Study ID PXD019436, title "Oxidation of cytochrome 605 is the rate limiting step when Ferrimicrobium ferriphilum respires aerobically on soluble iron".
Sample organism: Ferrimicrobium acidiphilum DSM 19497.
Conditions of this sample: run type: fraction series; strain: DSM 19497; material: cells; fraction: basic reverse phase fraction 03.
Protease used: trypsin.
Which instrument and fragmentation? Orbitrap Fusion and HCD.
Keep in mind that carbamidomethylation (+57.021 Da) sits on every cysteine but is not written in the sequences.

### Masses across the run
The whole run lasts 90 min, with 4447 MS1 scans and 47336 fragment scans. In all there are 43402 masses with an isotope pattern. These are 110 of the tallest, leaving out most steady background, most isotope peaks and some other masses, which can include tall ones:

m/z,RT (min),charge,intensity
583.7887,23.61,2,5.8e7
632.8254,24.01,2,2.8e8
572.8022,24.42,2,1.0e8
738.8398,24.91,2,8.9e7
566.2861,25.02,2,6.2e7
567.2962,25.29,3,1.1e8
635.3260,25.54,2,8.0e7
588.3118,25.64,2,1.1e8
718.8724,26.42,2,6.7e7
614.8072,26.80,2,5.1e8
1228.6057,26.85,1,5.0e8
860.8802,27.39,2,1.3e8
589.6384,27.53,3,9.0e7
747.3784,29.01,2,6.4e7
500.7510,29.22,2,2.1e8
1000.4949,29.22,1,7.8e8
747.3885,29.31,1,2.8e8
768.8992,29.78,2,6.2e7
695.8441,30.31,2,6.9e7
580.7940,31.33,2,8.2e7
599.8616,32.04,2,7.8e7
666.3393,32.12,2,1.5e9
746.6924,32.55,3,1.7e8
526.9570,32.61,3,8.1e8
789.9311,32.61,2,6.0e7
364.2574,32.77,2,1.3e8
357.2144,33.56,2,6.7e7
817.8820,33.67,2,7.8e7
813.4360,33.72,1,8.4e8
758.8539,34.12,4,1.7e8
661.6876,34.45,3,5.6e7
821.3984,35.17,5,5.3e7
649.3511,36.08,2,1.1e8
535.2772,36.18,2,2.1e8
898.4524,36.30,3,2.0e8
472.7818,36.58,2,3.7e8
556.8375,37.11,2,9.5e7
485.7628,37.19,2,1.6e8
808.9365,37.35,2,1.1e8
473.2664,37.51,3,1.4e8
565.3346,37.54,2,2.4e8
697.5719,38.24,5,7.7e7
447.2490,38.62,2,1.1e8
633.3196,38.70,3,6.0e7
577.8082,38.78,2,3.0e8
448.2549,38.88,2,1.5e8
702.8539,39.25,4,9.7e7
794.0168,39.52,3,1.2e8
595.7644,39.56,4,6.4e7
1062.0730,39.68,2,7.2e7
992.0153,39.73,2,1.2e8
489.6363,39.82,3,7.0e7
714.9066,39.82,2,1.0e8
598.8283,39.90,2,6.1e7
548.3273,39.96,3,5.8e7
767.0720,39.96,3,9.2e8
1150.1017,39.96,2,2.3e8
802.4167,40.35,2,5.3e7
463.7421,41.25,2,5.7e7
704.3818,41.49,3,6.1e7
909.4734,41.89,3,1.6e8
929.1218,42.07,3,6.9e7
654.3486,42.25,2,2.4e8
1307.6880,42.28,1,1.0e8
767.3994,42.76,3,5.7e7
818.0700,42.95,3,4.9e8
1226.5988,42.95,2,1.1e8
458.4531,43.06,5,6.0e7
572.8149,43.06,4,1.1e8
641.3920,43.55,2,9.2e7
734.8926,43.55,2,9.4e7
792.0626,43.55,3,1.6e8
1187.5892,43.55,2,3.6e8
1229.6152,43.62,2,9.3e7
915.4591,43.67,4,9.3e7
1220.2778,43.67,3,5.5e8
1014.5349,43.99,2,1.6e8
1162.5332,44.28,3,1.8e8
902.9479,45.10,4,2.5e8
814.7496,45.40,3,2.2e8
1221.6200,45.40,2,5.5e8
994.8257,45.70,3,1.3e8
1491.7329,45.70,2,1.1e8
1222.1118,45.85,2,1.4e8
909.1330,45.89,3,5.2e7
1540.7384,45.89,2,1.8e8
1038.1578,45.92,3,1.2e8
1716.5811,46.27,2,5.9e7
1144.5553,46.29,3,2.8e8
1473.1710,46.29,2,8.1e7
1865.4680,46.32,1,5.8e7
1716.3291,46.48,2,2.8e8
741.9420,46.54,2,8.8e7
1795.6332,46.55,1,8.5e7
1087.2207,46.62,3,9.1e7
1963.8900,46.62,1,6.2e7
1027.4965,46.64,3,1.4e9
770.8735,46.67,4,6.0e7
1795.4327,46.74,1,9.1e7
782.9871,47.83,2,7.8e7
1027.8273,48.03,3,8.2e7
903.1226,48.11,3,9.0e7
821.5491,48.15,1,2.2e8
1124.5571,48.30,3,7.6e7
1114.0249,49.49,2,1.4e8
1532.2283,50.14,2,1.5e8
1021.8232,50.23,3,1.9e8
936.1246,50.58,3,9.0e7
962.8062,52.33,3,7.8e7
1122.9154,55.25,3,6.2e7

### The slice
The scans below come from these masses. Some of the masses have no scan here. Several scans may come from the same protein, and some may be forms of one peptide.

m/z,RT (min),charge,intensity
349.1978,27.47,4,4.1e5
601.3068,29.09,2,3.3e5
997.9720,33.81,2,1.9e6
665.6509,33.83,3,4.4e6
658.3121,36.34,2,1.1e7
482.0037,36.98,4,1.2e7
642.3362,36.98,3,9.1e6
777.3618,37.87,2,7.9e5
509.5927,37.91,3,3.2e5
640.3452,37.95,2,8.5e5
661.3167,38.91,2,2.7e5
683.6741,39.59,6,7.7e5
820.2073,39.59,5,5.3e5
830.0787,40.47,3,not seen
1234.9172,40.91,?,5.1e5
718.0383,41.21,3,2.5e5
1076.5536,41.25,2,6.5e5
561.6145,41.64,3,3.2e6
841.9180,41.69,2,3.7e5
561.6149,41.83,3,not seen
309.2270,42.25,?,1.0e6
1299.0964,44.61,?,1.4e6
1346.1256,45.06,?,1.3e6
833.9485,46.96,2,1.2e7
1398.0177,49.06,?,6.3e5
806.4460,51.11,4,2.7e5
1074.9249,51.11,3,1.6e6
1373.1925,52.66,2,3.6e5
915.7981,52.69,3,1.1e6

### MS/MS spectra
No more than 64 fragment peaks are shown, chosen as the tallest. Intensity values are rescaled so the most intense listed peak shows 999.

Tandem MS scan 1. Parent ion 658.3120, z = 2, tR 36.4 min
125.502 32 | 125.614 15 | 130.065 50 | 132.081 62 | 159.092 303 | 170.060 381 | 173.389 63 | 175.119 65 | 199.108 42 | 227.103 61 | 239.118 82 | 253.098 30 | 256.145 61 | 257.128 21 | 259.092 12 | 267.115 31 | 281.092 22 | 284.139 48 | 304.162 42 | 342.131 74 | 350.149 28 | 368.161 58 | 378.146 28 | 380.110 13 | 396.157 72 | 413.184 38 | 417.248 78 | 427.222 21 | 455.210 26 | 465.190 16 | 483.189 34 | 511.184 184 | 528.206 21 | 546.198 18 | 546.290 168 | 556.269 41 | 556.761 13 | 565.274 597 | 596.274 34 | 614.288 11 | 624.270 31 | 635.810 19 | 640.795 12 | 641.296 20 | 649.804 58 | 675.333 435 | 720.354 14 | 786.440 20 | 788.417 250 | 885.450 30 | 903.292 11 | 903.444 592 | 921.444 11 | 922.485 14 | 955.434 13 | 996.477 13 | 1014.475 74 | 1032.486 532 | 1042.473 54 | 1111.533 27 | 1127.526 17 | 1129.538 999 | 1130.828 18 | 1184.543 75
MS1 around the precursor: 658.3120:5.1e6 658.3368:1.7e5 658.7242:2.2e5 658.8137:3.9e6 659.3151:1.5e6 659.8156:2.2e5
Peptide candidates: {"WPEDIEELER": 0.99}
Annotated peaks: 175.119: y1+ +R; 304.162: y2+ +E; 417.248: y3+ +L; 546.290: y4+ +E; 675.333: y5+ +E; 788.417: y6+ +I; 903.444: y7+ +D; 1032.486: y8+ +E; 1129.538: y9+ +P; 565.274: y9++; 284.139: b2+ +WP; 413.184: b3+ +E; 528.206: b4+ +D; 641.296: b5+ +I; 1014.475: y8-H2O+; 1111.533: y9-H2O+; 556.269: y9-H2O++; 556.761: y9-NH3++; 256.145: a2+; 649.804: parent-NH3++; 199.108: internal PE-CO; 227.103: internal PE; 259.092: internal EE; 342.131: internal PED; 159.092: imm(W)

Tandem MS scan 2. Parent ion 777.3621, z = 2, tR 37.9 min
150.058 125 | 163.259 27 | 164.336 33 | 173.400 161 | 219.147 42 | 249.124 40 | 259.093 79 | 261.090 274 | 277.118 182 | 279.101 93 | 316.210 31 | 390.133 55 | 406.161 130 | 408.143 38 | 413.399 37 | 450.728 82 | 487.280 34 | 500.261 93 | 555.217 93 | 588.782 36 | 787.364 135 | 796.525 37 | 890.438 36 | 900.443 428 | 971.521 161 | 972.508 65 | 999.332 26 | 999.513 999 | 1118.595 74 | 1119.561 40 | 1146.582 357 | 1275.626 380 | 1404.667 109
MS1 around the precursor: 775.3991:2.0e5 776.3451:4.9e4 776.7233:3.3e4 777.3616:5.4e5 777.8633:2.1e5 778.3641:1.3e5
Peptide candidates: {"VRESGEELVFEEM": 0.99}
Annotated peaks: 150.058: y1+ +M; 279.101: y2+ +E; 408.143: y3+ +E; 555.217: y4+ +F; 787.364: b7+; 900.443: b8+ +L; 450.728: b8++; 999.513: b9+ +V; 500.261: b9++; 1146.582: b10+ +F; 1275.626: b11+ +E; 1404.667: b12+ +E; 261.090: y2-H2O+; 390.133: y3-H2O+; 971.521: a9+; 249.124: internal FE-CO; 259.093: internal EE; 277.118: internal FE; 406.161: internal FEE

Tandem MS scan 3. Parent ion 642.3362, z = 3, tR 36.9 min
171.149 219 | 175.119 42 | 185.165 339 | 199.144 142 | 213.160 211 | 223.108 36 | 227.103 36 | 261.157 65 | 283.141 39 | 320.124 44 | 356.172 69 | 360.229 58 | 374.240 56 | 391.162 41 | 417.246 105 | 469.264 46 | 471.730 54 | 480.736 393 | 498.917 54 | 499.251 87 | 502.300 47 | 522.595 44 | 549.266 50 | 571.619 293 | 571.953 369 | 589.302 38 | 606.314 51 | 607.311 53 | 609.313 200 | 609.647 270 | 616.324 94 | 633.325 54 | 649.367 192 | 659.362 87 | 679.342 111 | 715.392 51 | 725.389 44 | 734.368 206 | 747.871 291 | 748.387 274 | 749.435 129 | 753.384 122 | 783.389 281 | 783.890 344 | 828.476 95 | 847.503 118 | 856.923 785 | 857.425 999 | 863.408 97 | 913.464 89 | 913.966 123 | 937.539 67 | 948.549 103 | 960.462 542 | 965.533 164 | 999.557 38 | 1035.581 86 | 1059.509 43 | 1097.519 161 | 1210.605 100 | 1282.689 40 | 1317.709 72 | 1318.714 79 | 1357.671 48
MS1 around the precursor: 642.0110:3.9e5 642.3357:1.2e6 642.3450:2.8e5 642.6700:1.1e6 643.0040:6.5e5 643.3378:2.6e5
Peptide candidates: {"VLFAHFLHPETTDLER": 0.99}
Annotated peaks: 175.119: y1+ +R; 417.246: y3+ +LE; 633.325: y5+ +TD; 734.368: y6+ +T; 863.408: y7+ +E; 960.462: y8+ +P; 480.736: y8++; 1097.519: y9+ +H; 549.266: y9++; 1210.605: y10+ +L; 1357.671: y11+ +F; 679.342: y11++; 747.871: y12++ +H; 783.389: y13++ +A; 522.595: y13+++; 856.923: y14++ +F; 571.619: y14+++; 913.464: y15++ +L; 609.313: y15+++; 213.160: b2+ +VL; 360.229: b3+ +F; 715.392: b6+ +AHF; 828.476: b7+ +L; 965.533: b8+ +H; 471.730: y8-H2O++; 185.165: a2+; 937.539: a8+; 227.103: internal PE; 356.172: internal FAH; 571.953: y14+++ iso1; 609.647: y15+++ iso1; 783.890: y13++ iso1; 857.425: y14++ iso1; 913.966: y15++ iso1

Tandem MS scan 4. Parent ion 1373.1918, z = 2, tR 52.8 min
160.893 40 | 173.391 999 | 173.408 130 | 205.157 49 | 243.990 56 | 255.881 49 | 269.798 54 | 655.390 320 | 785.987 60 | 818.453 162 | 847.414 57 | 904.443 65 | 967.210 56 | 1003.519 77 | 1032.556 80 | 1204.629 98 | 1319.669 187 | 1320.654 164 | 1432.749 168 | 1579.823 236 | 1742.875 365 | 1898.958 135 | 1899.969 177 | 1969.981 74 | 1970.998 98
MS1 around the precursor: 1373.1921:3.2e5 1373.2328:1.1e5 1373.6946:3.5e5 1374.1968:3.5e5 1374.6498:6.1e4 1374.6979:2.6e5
Peptide candidates: {"ILDTAFDAGVYFIDTADVYPLGGGVR": 0.90}
Annotated peaks: 655.390: y7+; 818.453: y8+ +Y; 1032.556: y10+ +DV; 1204.629: y12+ +TA; 1319.669: y13+ +D; 1432.749: y14+ +I; 1579.823: y15+ +F; 1742.875: y16+ +Y; 1898.958: y18+ +GV; 1969.981: y19+ +A; 847.414: b8+; 904.443: b9+ +G; 1003.519: b10+ +V; 1899.969: y18+ iso1; 1970.998: y19+ iso1

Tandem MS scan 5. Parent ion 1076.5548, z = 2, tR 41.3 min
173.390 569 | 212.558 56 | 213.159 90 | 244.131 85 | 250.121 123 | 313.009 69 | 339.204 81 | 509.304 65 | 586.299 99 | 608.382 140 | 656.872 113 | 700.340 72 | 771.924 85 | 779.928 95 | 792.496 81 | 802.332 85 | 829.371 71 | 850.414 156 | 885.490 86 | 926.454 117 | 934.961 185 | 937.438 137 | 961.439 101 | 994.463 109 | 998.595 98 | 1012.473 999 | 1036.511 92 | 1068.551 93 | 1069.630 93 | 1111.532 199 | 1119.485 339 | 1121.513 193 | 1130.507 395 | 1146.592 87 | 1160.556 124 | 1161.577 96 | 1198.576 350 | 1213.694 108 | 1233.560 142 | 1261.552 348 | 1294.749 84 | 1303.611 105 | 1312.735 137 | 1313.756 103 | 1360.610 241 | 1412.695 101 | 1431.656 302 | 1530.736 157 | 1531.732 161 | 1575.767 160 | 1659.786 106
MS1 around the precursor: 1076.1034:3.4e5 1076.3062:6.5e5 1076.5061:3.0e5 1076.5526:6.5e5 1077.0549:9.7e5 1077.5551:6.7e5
Peptide candidates: {"LGLPLQVAVMGCNVNGPGEAR": 0.90}
Annotated peaks: 586.299: y6+; 700.340: y7+ +N; 1130.507: y11+; 1261.552: y12+ +M; 1360.610: y13+ +V; 1431.656: y14+ +A; 1530.736: y15+ +V; 934.961: y18++ +PLQ; 792.496: b8+; 926.454: y18-NH3++; 339.204: internal PLQ; 608.382: internal PLQVAV; 1531.732: y15+ iso1

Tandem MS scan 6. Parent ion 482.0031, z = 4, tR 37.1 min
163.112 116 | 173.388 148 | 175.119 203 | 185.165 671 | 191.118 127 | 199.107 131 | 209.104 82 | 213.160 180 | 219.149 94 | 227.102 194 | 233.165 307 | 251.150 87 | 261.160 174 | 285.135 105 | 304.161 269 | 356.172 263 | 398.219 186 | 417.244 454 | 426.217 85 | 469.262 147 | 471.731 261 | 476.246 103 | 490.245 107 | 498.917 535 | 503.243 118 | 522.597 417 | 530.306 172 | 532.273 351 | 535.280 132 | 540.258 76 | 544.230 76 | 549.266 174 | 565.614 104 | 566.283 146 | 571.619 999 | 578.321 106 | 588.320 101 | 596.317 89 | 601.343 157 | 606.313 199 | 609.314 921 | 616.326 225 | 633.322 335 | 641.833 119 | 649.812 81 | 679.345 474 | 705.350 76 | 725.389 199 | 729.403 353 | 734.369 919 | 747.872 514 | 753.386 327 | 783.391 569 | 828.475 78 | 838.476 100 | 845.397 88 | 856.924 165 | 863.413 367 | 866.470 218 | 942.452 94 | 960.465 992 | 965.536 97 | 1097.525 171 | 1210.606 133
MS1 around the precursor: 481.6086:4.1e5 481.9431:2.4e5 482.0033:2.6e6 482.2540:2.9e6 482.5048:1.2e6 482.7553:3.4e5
The same neutral mass as scan 3, in a different charge state and at about the same time. The peaks in common include that scan's y10+, y11++, y12++, y13++, y13+++, y14++, y14+++ and y15+++.
Peptide candidates: {"VLFAHFLHPETTDLER": 0.99}
Annotated peaks: 175.119: y1+ +R; 304.161: y2+ +E; 417.244: y3+ +L; 532.273: y4+ +D; 633.322: y5+ +T; 734.369: y6+ +T; 863.413: y7+ +E; 960.465: y8+ +P; 1097.525: y9+ +H; 549.266: y9++; 1210.606: y10+ +L; 679.345: y11++ +F; 747.872: y12++ +H; 498.917: y12+++; 783.391: y13++ +A; 522.597: y13+++; 856.924: y14++ +F; 571.619: y14+++; 609.314: y15+++ +L; 213.160: b2+ +VL; 828.475: b7+; 965.536: b8+ +H; 596.317: b10++ +PE; 845.397: y7-H2O+; 942.452: y8-H2O+; 471.731: y8-H2O++; 540.258: y9-H2O++; 185.165: a2+; 199.107: internal PE-CO; 209.104: internal AH; 227.102: internal PE; 233.165: internal LF-CO; 251.150: internal LH; 261.160: internal LF; 285.135: internal HF; 356.172: internal FAH; 398.219: internal HFL; 503.243: internal FAHF; 535.280: internal HFLH; 544.230: internal PETTD

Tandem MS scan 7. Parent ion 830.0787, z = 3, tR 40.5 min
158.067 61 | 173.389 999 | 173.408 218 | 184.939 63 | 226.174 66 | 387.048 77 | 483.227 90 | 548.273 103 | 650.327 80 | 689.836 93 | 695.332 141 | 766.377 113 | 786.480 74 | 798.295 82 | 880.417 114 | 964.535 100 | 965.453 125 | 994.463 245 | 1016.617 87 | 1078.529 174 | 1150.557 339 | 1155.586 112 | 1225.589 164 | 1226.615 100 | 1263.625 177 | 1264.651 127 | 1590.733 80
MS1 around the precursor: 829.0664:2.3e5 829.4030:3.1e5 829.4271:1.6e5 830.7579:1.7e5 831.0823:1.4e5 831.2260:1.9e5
Peptide candidates: {"GHLDNISNNLFLGVNNAFGSQ[+0.9840]AGK": 0.80}
Annotated peaks: 548.273: y6+; 695.332: y7+ +F; 766.377: y8+ +A; 880.417: y9+ +N; 994.463: y10+ +N; 1150.557: y12+ +GV; 1263.625: y13+ +L; 650.327: b6+; 965.453: b9+ +SNN; 483.227: b9++; 1078.529: b10+ +L; 1225.589: b11+ +F; 689.836: b13-NH3++

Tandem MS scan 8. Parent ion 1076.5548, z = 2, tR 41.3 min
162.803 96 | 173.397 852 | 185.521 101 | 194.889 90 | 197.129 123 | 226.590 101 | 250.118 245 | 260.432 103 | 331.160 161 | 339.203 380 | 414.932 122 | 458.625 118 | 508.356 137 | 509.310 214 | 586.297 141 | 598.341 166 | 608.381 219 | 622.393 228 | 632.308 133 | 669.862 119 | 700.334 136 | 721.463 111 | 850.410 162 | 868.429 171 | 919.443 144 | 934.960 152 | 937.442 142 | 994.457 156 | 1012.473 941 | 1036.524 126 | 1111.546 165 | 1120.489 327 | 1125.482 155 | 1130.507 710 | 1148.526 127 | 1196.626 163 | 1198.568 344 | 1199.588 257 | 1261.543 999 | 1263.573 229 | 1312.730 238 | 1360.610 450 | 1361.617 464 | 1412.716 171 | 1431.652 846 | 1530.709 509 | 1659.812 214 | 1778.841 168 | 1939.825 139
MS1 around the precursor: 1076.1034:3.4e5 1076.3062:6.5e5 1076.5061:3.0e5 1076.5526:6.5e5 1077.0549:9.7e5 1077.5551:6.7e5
The same precursor as scan 5 and at about the same time. Shared peaks include scan 5's y6+, y7+, y11+, y12+, y13+, y14+, y15+ and y18++.
Peptide candidates: {"LGLPLQVAVMGCNVNGPGEAR": 0.90}
Annotated peaks: 586.297: y6+; 700.334: y7+ +N; 1130.507: y11+; 1261.543: y12+ +M; 1360.610: y13+ +V; 1431.652: y14+ +A; 1530.709: y15+ +V; 934.960: y18++ +PLQ; 622.393: b6+; 721.463: b7+ +V; 339.203: internal PLQ; 509.310: internal PLQVA; 608.381: internal PLQVAV; 1361.617: y13+ iso1

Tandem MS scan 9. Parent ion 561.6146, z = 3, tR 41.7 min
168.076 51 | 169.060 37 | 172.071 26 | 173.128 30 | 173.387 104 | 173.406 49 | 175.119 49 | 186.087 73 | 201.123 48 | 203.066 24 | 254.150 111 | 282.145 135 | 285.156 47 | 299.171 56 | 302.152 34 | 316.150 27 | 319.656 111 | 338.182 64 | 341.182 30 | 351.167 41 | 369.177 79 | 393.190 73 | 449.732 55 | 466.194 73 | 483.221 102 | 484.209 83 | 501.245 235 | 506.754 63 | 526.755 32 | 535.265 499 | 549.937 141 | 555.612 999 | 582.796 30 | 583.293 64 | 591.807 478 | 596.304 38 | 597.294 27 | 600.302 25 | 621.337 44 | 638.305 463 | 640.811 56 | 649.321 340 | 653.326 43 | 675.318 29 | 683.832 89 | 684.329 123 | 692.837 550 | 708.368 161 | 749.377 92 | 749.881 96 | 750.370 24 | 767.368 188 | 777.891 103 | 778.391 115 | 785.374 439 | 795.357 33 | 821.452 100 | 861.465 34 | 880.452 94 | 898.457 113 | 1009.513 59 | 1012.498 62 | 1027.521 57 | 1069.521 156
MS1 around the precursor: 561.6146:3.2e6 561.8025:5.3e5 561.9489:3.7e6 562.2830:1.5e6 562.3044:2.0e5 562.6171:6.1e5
Peptide candidates: {"QGLSDLGNLFHYYR": 0.99}
Annotated peaks: 175.119: y1+ +R; 338.182: y2+ +Y; 501.245: y3+ +Y; 638.305: y4+ +H; 319.656: y4++; 393.190: y5++ +F; 449.732: y6++ +L; 1012.498: y7+ +N; 506.754: y7++; 1069.521: y8+ +G; 535.265: y8++; 649.321: y10++ +DL; 692.837: y11++ +S; 749.377: y12++ +L; 777.891: y13++ +G; 186.087: b2+ +QG; 299.171: b3+ +L; 785.374: b8+; 898.457: b9+ +L; 526.755: y8-NH3++; 640.811: y10-NH3++; 683.832: y11-H2O++; 684.329: y11-NH3++; 168.076: b2-H2O+; 169.060: b2-NH3+; 282.145: b3-NH3+; 369.177: b4-NH3+; 483.221: b5-H2O+; 484.209: b5-NH3+; 596.304: b6-H2O+; 597.294: b6-NH3+; 653.326: b7-H2O+; 767.368: b8-H2O+; 880.452: b9-H2O+; 1027.521: b10-H2O+; 582.796: b11-H2O++; 555.612: parent-H2O+++; 172.071: internal GN; 173.128: internal LS-CO; 201.123: internal LS; 203.066: internal SD; 285.156: internal LGN; 316.150: internal LSD; 749.881: y12++ iso1; 778.391: y13++ iso1

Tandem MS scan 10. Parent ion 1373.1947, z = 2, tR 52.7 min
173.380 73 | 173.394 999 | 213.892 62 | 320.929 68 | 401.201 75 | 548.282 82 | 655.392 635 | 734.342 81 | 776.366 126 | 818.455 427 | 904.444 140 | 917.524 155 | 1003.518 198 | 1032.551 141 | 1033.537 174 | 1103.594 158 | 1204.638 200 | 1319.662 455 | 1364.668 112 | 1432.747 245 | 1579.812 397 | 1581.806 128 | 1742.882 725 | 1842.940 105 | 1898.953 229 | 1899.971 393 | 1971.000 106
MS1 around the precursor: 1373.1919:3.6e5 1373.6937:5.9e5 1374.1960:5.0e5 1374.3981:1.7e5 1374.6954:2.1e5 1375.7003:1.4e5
Same precursor as scan 4 and at about the same time. The peaks in common include scan 4's y7+, y8+, y10+, y12+, y13+, y14+, y15+ and y16+.
Peptide candidates: {"ILDTAFDAGVYFIDTADVYPLGGGVR": 0.90}
Annotated peaks: 655.392: y7+; 818.455: y8+ +Y; 917.524: y9+ +V; 1032.551: y10+ +D; 1103.594: y11+ +A; 1204.638: y12+ +T; 1319.662: y13+ +D; 1432.747: y14+ +I; 1579.812: y15+ +F; 1742.882: y16+ +Y; 904.444: b9+; 1003.518: b10+ +V

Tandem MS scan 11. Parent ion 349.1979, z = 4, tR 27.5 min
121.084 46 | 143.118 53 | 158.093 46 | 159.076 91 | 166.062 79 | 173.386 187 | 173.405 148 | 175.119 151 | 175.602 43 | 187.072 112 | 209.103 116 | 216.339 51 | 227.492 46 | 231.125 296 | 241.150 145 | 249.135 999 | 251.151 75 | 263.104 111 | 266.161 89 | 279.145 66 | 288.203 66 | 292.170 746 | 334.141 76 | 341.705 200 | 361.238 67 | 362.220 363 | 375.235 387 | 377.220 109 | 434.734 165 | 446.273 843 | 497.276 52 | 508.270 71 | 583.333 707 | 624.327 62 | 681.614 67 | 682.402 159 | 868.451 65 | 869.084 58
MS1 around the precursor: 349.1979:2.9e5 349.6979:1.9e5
Peptide candidates: {"KHIFDAVHASLR": 0.99}
Annotated peaks: 175.119: y1+ +R; 288.203: y2+ +L; 375.235: y3+ +S; 446.273: y4+ +A; 583.333: y5+ +H; 292.170: y5++; 682.402: y6+ +V; 341.705: y6++; 377.220: y7++ +A; 868.451: y8+ +D; 434.734: y8++; 508.270: y9++ +F; 266.161: b2+ +KH; 158.093: y1-NH3+; 624.327: y11-H2O++; 249.135: b2-NH3+; 361.238: b3-H2O+; 362.220: b3-NH3+; 159.076: internal AS; 187.072: internal DA; 209.103: internal HA; 251.151: internal HI; 263.104: internal FD; 334.141: internal FDA

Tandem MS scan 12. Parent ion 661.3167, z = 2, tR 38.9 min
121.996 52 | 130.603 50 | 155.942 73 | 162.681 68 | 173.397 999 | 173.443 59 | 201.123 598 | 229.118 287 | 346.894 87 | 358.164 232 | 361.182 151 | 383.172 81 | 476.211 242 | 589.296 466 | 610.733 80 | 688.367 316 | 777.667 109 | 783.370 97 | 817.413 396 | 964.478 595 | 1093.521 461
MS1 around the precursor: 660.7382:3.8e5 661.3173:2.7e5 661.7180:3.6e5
Peptide candidates: {"DIEFEVLDEGR": 0.99}
Annotated peaks: 361.182: y3+ +EGR; 476.211: y4+ +D; 589.296: y5+ +L; 688.367: y6+ +V; 817.413: y7+ +E; 964.478: y8+ +F; 1093.521: y9+ +E; 229.118: b2+ +DI; 358.164: b3+ +E; 201.123: a2+

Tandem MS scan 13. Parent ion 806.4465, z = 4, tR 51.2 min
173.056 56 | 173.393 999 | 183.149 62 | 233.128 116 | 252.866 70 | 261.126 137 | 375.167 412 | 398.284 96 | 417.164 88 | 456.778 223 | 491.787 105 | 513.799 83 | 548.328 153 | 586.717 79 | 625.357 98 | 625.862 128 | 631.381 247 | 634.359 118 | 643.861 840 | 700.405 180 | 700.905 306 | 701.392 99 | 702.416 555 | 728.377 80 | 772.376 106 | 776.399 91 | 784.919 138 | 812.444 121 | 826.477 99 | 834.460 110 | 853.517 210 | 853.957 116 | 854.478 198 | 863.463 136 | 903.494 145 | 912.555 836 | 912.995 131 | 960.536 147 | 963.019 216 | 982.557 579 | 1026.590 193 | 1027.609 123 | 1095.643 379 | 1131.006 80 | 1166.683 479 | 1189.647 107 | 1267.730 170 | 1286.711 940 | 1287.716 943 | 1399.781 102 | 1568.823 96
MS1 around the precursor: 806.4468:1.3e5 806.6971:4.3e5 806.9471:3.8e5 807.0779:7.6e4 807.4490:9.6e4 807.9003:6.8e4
Peptide candidates: {"IIERDLLELATEDGVGVIPYNPIAGGLLSGK": 0.90}
Annotated peaks: 631.381: y7+; 702.416: y8+ +A; 912.555: y10+ +PI; 456.778: y10++; 1026.590: y11+ +N; 513.799: y11++; 1189.647: y12+ +Y; 1286.711: y13+ +P; 643.861: y13++; 1399.781: y14+ +I; 700.405: y14++; 853.517: b7+; 982.557: b8+ +E; 491.787: b8++; 1095.643: b9+ +L; 548.328: b9++; 1166.683: b10+ +A; 1267.730: b11+ +T; 634.359: b11++; 1568.823: b14+ +EDG; 784.919: b14++; 834.460: b15++ +V; 625.357: b11-H2O++; 625.862: b11-NH3++; 776.399: b14-NH3++; 853.957: b16-H2O++; 903.494: b17-H2O++; 960.536: b18-NH3++; 1287.716: b24-H2O++; 173.056: internal DG; 233.128: internal PY-CO; 261.126: internal PY; 375.167: internal PYN; 417.164: internal ATED; 700.905: y14++ iso1

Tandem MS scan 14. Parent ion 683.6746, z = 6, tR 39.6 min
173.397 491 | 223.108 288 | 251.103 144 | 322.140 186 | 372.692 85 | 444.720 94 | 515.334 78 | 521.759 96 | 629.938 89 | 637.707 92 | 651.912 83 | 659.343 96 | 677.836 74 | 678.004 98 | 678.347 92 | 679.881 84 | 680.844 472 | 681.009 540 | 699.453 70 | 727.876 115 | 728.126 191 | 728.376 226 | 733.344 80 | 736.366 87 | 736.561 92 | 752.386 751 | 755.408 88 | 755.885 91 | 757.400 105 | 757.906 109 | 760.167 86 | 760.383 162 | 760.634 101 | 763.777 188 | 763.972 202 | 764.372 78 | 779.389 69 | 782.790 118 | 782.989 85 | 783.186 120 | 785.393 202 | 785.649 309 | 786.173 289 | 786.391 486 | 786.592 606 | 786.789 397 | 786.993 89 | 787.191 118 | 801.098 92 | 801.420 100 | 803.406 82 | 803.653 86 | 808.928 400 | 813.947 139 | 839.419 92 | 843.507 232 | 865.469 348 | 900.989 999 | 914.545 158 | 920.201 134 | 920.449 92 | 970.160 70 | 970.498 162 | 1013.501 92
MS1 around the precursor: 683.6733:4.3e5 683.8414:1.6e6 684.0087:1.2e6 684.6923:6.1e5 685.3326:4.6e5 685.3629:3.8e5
Peptide candidates: {"GIIHHADGSATEFEMTHTLSPTHIEWFHAGSALNIIR": 0.90}
Annotated peaks: 515.334: y4+; 699.453: y6+ +AL; 843.507: y8+ +GS; 914.545: y9+ +A; 757.400: y13++; 813.947: y14++ +I; 970.160: y25+++; 372.692: b7++; 444.720: b9++ +GS; 733.344: b14++; 521.759: b11-H2O++; 680.844: parent-NH3^6; 681.009: parent-NH3^6 iso1; 757.906: y13++ iso1; 970.498: y25+++ iso1

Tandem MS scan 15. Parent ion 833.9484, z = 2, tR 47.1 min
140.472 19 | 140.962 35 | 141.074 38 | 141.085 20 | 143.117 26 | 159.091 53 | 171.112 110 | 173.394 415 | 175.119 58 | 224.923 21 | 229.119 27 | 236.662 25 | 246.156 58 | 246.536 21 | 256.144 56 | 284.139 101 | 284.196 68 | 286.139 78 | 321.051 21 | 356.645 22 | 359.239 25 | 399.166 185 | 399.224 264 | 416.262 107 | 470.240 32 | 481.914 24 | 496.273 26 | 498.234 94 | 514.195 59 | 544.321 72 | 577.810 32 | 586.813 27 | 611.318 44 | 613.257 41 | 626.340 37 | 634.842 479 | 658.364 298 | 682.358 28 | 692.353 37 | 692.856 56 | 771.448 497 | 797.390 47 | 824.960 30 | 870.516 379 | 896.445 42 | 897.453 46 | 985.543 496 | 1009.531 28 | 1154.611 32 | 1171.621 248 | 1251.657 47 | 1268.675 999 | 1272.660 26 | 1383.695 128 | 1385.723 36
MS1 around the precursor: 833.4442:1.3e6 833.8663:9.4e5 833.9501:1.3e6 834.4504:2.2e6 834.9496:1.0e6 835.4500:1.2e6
Peptide candidates: {"LGLDPWDVLNQGLAR": 0.99}
Annotated peaks: 175.119: y1+ +R; 246.156: y2+ +A; 359.239: y3+ +L; 416.262: y4+ +G; 544.321: y5+ +Q; 658.364: y6+ +N; 771.448: y7+ +L; 870.516: y8+ +V; 985.543: y9+ +D; 1171.621: y10+ +W; 1268.675: y11+ +P; 634.842: y11++; 1383.695: y12+ +D; 692.353: y12++; 171.112: b2+ +LG; 284.196: b3+ +L; 399.224: b4+ +D; 496.273: b5+ +P; 682.358: b6+ +W; 797.390: b7+ +D; 896.445: b8+ +V; 1009.531: b9+ +L; 143.117: a2+; 229.119: internal LD; 256.144: internal PW-CO; 284.139: internal PW; 286.139: internal GLD; 399.166: internal DPW; 498.234: internal PWDV; 514.195: internal DPWD; 611.318: internal PWDVL; 159.091: imm(W); 692.856: y12++ iso1; 897.453: b8+ iso1

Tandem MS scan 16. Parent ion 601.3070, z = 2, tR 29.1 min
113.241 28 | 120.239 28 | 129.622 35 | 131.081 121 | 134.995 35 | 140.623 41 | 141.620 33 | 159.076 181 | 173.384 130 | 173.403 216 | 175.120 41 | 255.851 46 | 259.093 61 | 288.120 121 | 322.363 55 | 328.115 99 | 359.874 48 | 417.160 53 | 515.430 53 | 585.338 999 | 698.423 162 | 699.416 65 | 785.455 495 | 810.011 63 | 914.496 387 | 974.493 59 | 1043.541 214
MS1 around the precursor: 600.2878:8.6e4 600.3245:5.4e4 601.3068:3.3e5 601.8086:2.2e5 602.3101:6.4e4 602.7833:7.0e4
Peptide candidates: {"SAEESLPEIAR": 0.99}
Annotated peaks: 175.120: y1+ +R; 585.338: y5+; 698.423: y6+ +L; 785.455: y7+ +S; 914.496: y8+ +E; 1043.541: y9+ +E; 159.076: b2+ +SA; 288.120: b3+ +E; 417.160: b4+ +E; 131.081: a2+; 259.093: internal EE

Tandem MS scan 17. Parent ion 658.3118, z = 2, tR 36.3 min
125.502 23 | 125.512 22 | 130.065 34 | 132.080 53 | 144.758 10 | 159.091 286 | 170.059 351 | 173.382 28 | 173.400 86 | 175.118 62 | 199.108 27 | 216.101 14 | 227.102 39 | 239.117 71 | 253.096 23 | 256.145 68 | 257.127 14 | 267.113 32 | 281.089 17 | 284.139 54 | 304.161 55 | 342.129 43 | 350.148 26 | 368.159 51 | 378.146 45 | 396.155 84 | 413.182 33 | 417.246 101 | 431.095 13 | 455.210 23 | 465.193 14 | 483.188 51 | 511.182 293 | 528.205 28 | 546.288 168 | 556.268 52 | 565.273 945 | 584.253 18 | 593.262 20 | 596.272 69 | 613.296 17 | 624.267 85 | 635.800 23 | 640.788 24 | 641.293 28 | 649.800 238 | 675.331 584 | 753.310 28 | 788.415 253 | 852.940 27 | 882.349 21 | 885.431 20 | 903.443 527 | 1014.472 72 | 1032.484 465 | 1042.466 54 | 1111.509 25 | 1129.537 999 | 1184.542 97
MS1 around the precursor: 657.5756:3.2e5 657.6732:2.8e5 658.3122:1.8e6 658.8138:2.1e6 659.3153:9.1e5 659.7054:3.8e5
Same precursor as scan 1 and at about the same time. Recurring here: that scan's y3+, y4+, y5+, y6+, y7+, y8+, y9+ and y9++.
Peptide candidates: {"WPEDIEELER": 0.99}
Annotated peaks: 175.118: y1+ +R; 304.161: y2+ +E; 417.246: y3+ +L; 546.288: y4+ +E; 675.331: y5+ +E; 788.415: y6+ +I; 903.443: y7+ +D; 1032.484: y8+ +E; 1129.537: y9+ +P; 565.273: y9++; 284.139: b2+ +WP; 413.182: b3+ +E; 528.205: b4+ +D; 641.293: b5+ +I; 885.431: y7-H2O+; 1014.472: y8-H2O+; 556.268: y9-H2O++; 256.145: a2+; 613.296: a5+; 649.800: parent-NH3++; 199.108: internal PE-CO; 227.102: internal PE; 342.129: internal PED; 584.253: internal PEDIE; 159.091: imm(W)

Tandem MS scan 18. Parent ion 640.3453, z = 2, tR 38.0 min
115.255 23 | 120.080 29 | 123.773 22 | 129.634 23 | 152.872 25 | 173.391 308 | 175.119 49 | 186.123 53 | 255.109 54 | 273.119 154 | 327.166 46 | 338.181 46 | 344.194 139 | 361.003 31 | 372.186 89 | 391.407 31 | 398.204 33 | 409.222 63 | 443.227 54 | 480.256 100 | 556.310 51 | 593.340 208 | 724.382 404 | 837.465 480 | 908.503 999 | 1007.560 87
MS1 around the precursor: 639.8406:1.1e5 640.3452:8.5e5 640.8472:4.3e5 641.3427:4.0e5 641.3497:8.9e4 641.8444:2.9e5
Peptide candidates: {"ASNVALMIAAYR": 0.99}
Annotated peaks: 175.119: y1+ +R; 338.181: y2+ +Y; 409.222: y3+ +A; 480.256: y4+ +A; 593.340: y5+ +I; 724.382: y6+ +M; 837.465: y7+ +L; 908.503: y8+ +A; 1007.560: y9+ +V; 273.119: b3+ +ASN; 372.186: b4+ +V; 443.227: b5+ +A; 556.310: b6+ +L; 255.109: b3-H2O+; 344.194: a4+

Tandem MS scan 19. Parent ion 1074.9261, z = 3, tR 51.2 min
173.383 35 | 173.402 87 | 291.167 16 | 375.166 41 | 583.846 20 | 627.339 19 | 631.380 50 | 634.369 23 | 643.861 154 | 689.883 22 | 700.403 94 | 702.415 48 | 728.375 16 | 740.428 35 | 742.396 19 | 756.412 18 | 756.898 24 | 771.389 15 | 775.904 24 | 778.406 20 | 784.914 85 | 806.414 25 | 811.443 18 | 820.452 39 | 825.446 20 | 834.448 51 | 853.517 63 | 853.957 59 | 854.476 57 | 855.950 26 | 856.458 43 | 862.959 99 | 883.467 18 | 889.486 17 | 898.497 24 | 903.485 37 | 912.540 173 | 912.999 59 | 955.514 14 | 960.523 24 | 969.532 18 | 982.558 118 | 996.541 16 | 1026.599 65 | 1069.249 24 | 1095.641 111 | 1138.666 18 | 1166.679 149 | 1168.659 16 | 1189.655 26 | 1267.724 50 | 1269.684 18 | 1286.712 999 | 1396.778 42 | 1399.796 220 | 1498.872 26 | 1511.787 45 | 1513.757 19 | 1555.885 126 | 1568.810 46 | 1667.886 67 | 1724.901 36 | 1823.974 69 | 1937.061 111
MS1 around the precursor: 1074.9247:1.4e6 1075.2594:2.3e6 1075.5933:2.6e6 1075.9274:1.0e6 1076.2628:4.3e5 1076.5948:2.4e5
The same neutral mass as scan 13, in a different charge state and at about the same time. Recurring here: scan 13's y8+, y10+, y11+, y12+, y13+, y13++, y14+ and y14++.
Peptide candidates: {"IIERDLLELATEDGVGVIPYNPIAGGLLSGK": 0.99}
Annotated peaks: 291.167: y3+ +SGK; 631.380: y7+; 702.415: y8+ +A; 912.540: y10+ +PI; 1026.599: y11+ +N; 1189.655: y12+ +Y; 1286.712: y13+ +P; 643.861: y13++; 1399.796: y14+ +I; 700.403: y14++; 1498.872: y15+ +V; 1555.885: y16+ +G; 627.339: b5+; 740.428: b6+ +L; 853.517: b7+ +L; 982.558: b8+ +E; 1095.641: b9+ +L; 1166.679: b10+ +A; 583.846: b10++; 1267.724: b11+ +T; 634.369: b11++; 1396.778: b12+ +E; 1511.787: b13+ +D; 756.412: b13++; 1568.810: b14+ +G; 784.914: b14++; 1667.886: b15+ +V; 834.448: b15++; 1724.901: b16+ +G; 862.959: b16++; 1823.974: b17+ +V; 1937.061: b18+ +I; 1269.684: y13-NH3+; 969.532: y20-H2O++; 689.883: b12-H2O++; 775.904: b14-H2O++; 825.446: b15-H2O++; 853.957: b16-H2O++; 903.485: b17-H2O++; 960.523: b18-NH3++; 1069.249: parent-NH3+++; 375.166: internal PYN

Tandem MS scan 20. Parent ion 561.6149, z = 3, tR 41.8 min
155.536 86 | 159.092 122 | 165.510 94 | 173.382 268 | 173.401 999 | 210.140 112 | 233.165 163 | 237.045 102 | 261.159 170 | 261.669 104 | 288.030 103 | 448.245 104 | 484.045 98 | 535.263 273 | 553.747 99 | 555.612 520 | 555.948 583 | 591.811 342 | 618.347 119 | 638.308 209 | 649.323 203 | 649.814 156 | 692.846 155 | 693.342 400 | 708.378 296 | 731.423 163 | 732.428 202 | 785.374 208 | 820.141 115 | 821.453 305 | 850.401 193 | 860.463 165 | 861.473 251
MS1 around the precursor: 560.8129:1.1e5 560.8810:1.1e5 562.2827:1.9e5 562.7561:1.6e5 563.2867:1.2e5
Same precursor as scan 9 and at about the same time. The peaks in common include that scan's b8+, y4+, y8++, y10++ and y11++.
Peptide candidates: {"QGLSDLGNLFHYYR": 0.90}
Annotated peaks: 638.308: y4+; 535.263: y8++; 591.811: y9++ +L; 649.323: y10++ +D; 692.846: y11++ +S; 785.374: b8+; 555.612: parent-H2O+++; 555.948: parent-NH3+++

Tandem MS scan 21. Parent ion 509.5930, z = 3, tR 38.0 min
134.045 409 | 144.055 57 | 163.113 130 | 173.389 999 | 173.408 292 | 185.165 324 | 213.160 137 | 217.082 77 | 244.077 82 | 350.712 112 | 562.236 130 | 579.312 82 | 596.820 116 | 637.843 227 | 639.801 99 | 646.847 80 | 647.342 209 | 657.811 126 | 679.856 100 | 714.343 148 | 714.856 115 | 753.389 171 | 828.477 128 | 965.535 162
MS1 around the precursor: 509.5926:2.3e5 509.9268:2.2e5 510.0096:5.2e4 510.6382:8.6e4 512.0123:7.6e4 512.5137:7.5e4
Against scan 6, this peptide measures about 398.23 Da lighter. The peaks in common include that scan's b2+, b7+ and b8+. Moved by the same mass, divided by the ion's charge: scan 6's y4+ to 134.045 (y1+ here), y8+ to 562.236 (y5+ here), y14++ to 657.811 (y11++ here).
Peptide candidates: {"VLFAHFLHPETTD": 0.99}
Annotated peaks: 134.045: y1+ +D; 562.236: y5+; 657.811: y11++; 213.160: b2+ +VL; 828.477: b7+; 965.535: b8+ +H; 646.847: b11++ +PET; 217.082: y2-H2O+; 637.843: b11-H2O++; 185.165: a2+

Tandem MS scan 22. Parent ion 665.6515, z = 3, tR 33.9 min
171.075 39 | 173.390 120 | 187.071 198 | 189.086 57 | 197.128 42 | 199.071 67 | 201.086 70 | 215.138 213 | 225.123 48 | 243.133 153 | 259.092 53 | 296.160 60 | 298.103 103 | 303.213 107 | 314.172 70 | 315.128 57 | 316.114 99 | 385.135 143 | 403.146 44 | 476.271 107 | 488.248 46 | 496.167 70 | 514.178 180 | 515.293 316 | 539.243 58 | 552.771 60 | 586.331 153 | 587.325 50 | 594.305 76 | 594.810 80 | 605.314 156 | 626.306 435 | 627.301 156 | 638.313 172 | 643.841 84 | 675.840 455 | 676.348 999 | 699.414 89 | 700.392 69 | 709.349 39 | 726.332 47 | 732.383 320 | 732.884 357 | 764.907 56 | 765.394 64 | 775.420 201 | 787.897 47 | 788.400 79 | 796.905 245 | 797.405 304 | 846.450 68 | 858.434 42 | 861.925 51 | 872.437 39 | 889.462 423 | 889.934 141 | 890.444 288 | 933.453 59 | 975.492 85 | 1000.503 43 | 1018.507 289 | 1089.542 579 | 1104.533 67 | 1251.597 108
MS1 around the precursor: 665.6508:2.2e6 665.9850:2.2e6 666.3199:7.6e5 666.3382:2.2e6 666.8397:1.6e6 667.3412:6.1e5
Peptide candidates: {"ESGEELVFEEM[+15.9949]LAPDRK": 0.99}
Annotated peaks: 303.213: y2+ +RK; 515.293: y4+ +PD; 586.331: y5+ +A; 699.414: y6+ +L; 846.450: y7+ +M[+15.9949]; 975.492: y8+ +E; 488.248: y8++; 1104.533: y9+ +E; 552.771: y9++; 1251.597: y10+ +F; 626.306: y10++; 675.840: y11++ +V; 732.383: y12++ +L; 796.905: y13++ +E; 889.934: y15++ +GE; 933.453: y16++ +S; 403.146: b4+; 594.305: y10-CH4SO++; 643.841: y11-CH4SO++; 764.907: y13-CH4SO++; 787.897: y13-H2O++; 199.071: b2-H2O+; 385.135: b4-H2O+; 514.178: b5-H2O+; 726.332: b7-H2O+; 189.086: a2+; 298.103: internal GEE-H2O; 316.114: internal GEE; 594.810: y10-CH4SO++ iso1; 732.884: y12++ iso1; 788.400: y13-H2O++ iso1; 797.405: y13++ iso1
Apparently also in the isolation window: ELAENVAESLEK (2+, m/z 666.34): 243.133: b2+; 314.172: b3+; 476.271: y4+; 605.314: y5+; 676.348: y6+; 775.420: y7+; 889.462: y8+; 1018.507: y9+; 1089.542: y10+

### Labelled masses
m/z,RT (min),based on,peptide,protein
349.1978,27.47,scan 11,KHIFDAVHASLR,gpr3
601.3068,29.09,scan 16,SAEESLPEIAR,acoA3
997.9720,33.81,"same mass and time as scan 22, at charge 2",ESGEELVFEEM[+15.9949]LAPDRK,khpB
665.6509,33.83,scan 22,ESGEELVFEEM[+15.9949]LAPDRK,khpB
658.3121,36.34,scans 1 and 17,WPEDIEELER,puuB2
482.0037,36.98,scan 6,VLFAHFLHPETTDLER,acoA3
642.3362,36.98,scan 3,VLFAHFLHPETTDLER,acoA3
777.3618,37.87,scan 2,VRESGEELVFEEM,khpB
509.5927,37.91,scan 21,VLFAHFLHPETTD,acoA3
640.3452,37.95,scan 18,ASNVALMIAAYR,ispG
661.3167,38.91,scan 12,DIEFEVLDEGR,khpB
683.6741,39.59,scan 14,GIIHHADGSATEFEMTHTLSPTHIEWFHAGSALNIIR,acoA3
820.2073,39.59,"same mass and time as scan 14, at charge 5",GIIHHADGSATEFEMTHTLSPTHIEWFHAGSALNIIR,acoA3
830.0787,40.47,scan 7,GHLDNISNNLFLGVNNAFGSQ[+0.9840]AGK (uncertain),"acoA3, if the peptide is right"
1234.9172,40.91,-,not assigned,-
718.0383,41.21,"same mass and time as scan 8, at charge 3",LGLPLQVAVMGCNVNGPGEAR,ispG
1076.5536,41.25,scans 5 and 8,LGLPLQVAVMGCNVNGPGEAR,ispG
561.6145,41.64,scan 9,QGLSDLGNLFHYYR,puuB2
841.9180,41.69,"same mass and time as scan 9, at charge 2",QGLSDLGNLFHYYR,puuB2
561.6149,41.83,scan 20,QGLSDLGNLFHYYR,puuB2
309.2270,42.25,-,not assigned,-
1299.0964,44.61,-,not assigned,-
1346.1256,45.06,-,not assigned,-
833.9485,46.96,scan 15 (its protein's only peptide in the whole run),LGLDPWDVLNQGLAR,"BCR, YitT family (A0A0D8FTM2) (rests on one peptide)"
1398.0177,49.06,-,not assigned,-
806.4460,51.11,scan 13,IIERDLLELATEDGVGVIPYNPIAGGLLSGK,gpr3
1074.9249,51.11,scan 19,IIERDLLELATEDGVGVIPYNPIAGGLLSGK,gpr3
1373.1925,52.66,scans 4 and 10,ILDTAFDAGVYFIDTADVYPLGGGVR,gpr3
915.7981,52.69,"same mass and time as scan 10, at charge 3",ILDTAFDAGVYFIDTADVYPLGGGVR,gpr3

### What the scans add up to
- Scans 1, 9, 17 and 20: 2 peptides of Gamma-glutamylputrescine oxidoreductase (puuB2, A0A0D8FXG9). These scans cover residues 101-110 and 290-303 of its 469 residues.
- Scans 2, 12 and 22: 3 peptides of RNA-binding protein KhpB (khpB, A0A0D8FT43). These scans cover residues 28-38 and 229-247 of its 295 residues.
- Scans 3, 6, 14, 16 and 21: 4 peptides of aconitate hydratase (acoA3, A0A0D8FRU2). These scans cover residues 41-56, 611-621 and 713-749 of its 753 residues. Scan 7 may belong here too.
- Scans 4, 10, 11, 13 and 19: 3 peptides of L-glyceraldehyde 3-phosphate reductase (gpr3, A0A0D8FSN1). These scans cover residues 37-62, 104-115 and 193-223 of its 332 residues.
- Scans 5, 8 and 18: 2 peptides of 4-hydroxy-3-methylbut-2-en-1-yl diphosphate synthase (flavodoxin) (ispG, A0A0D8FYI6). These scans cover residues 184-195 and 297-317 of its 372 residues.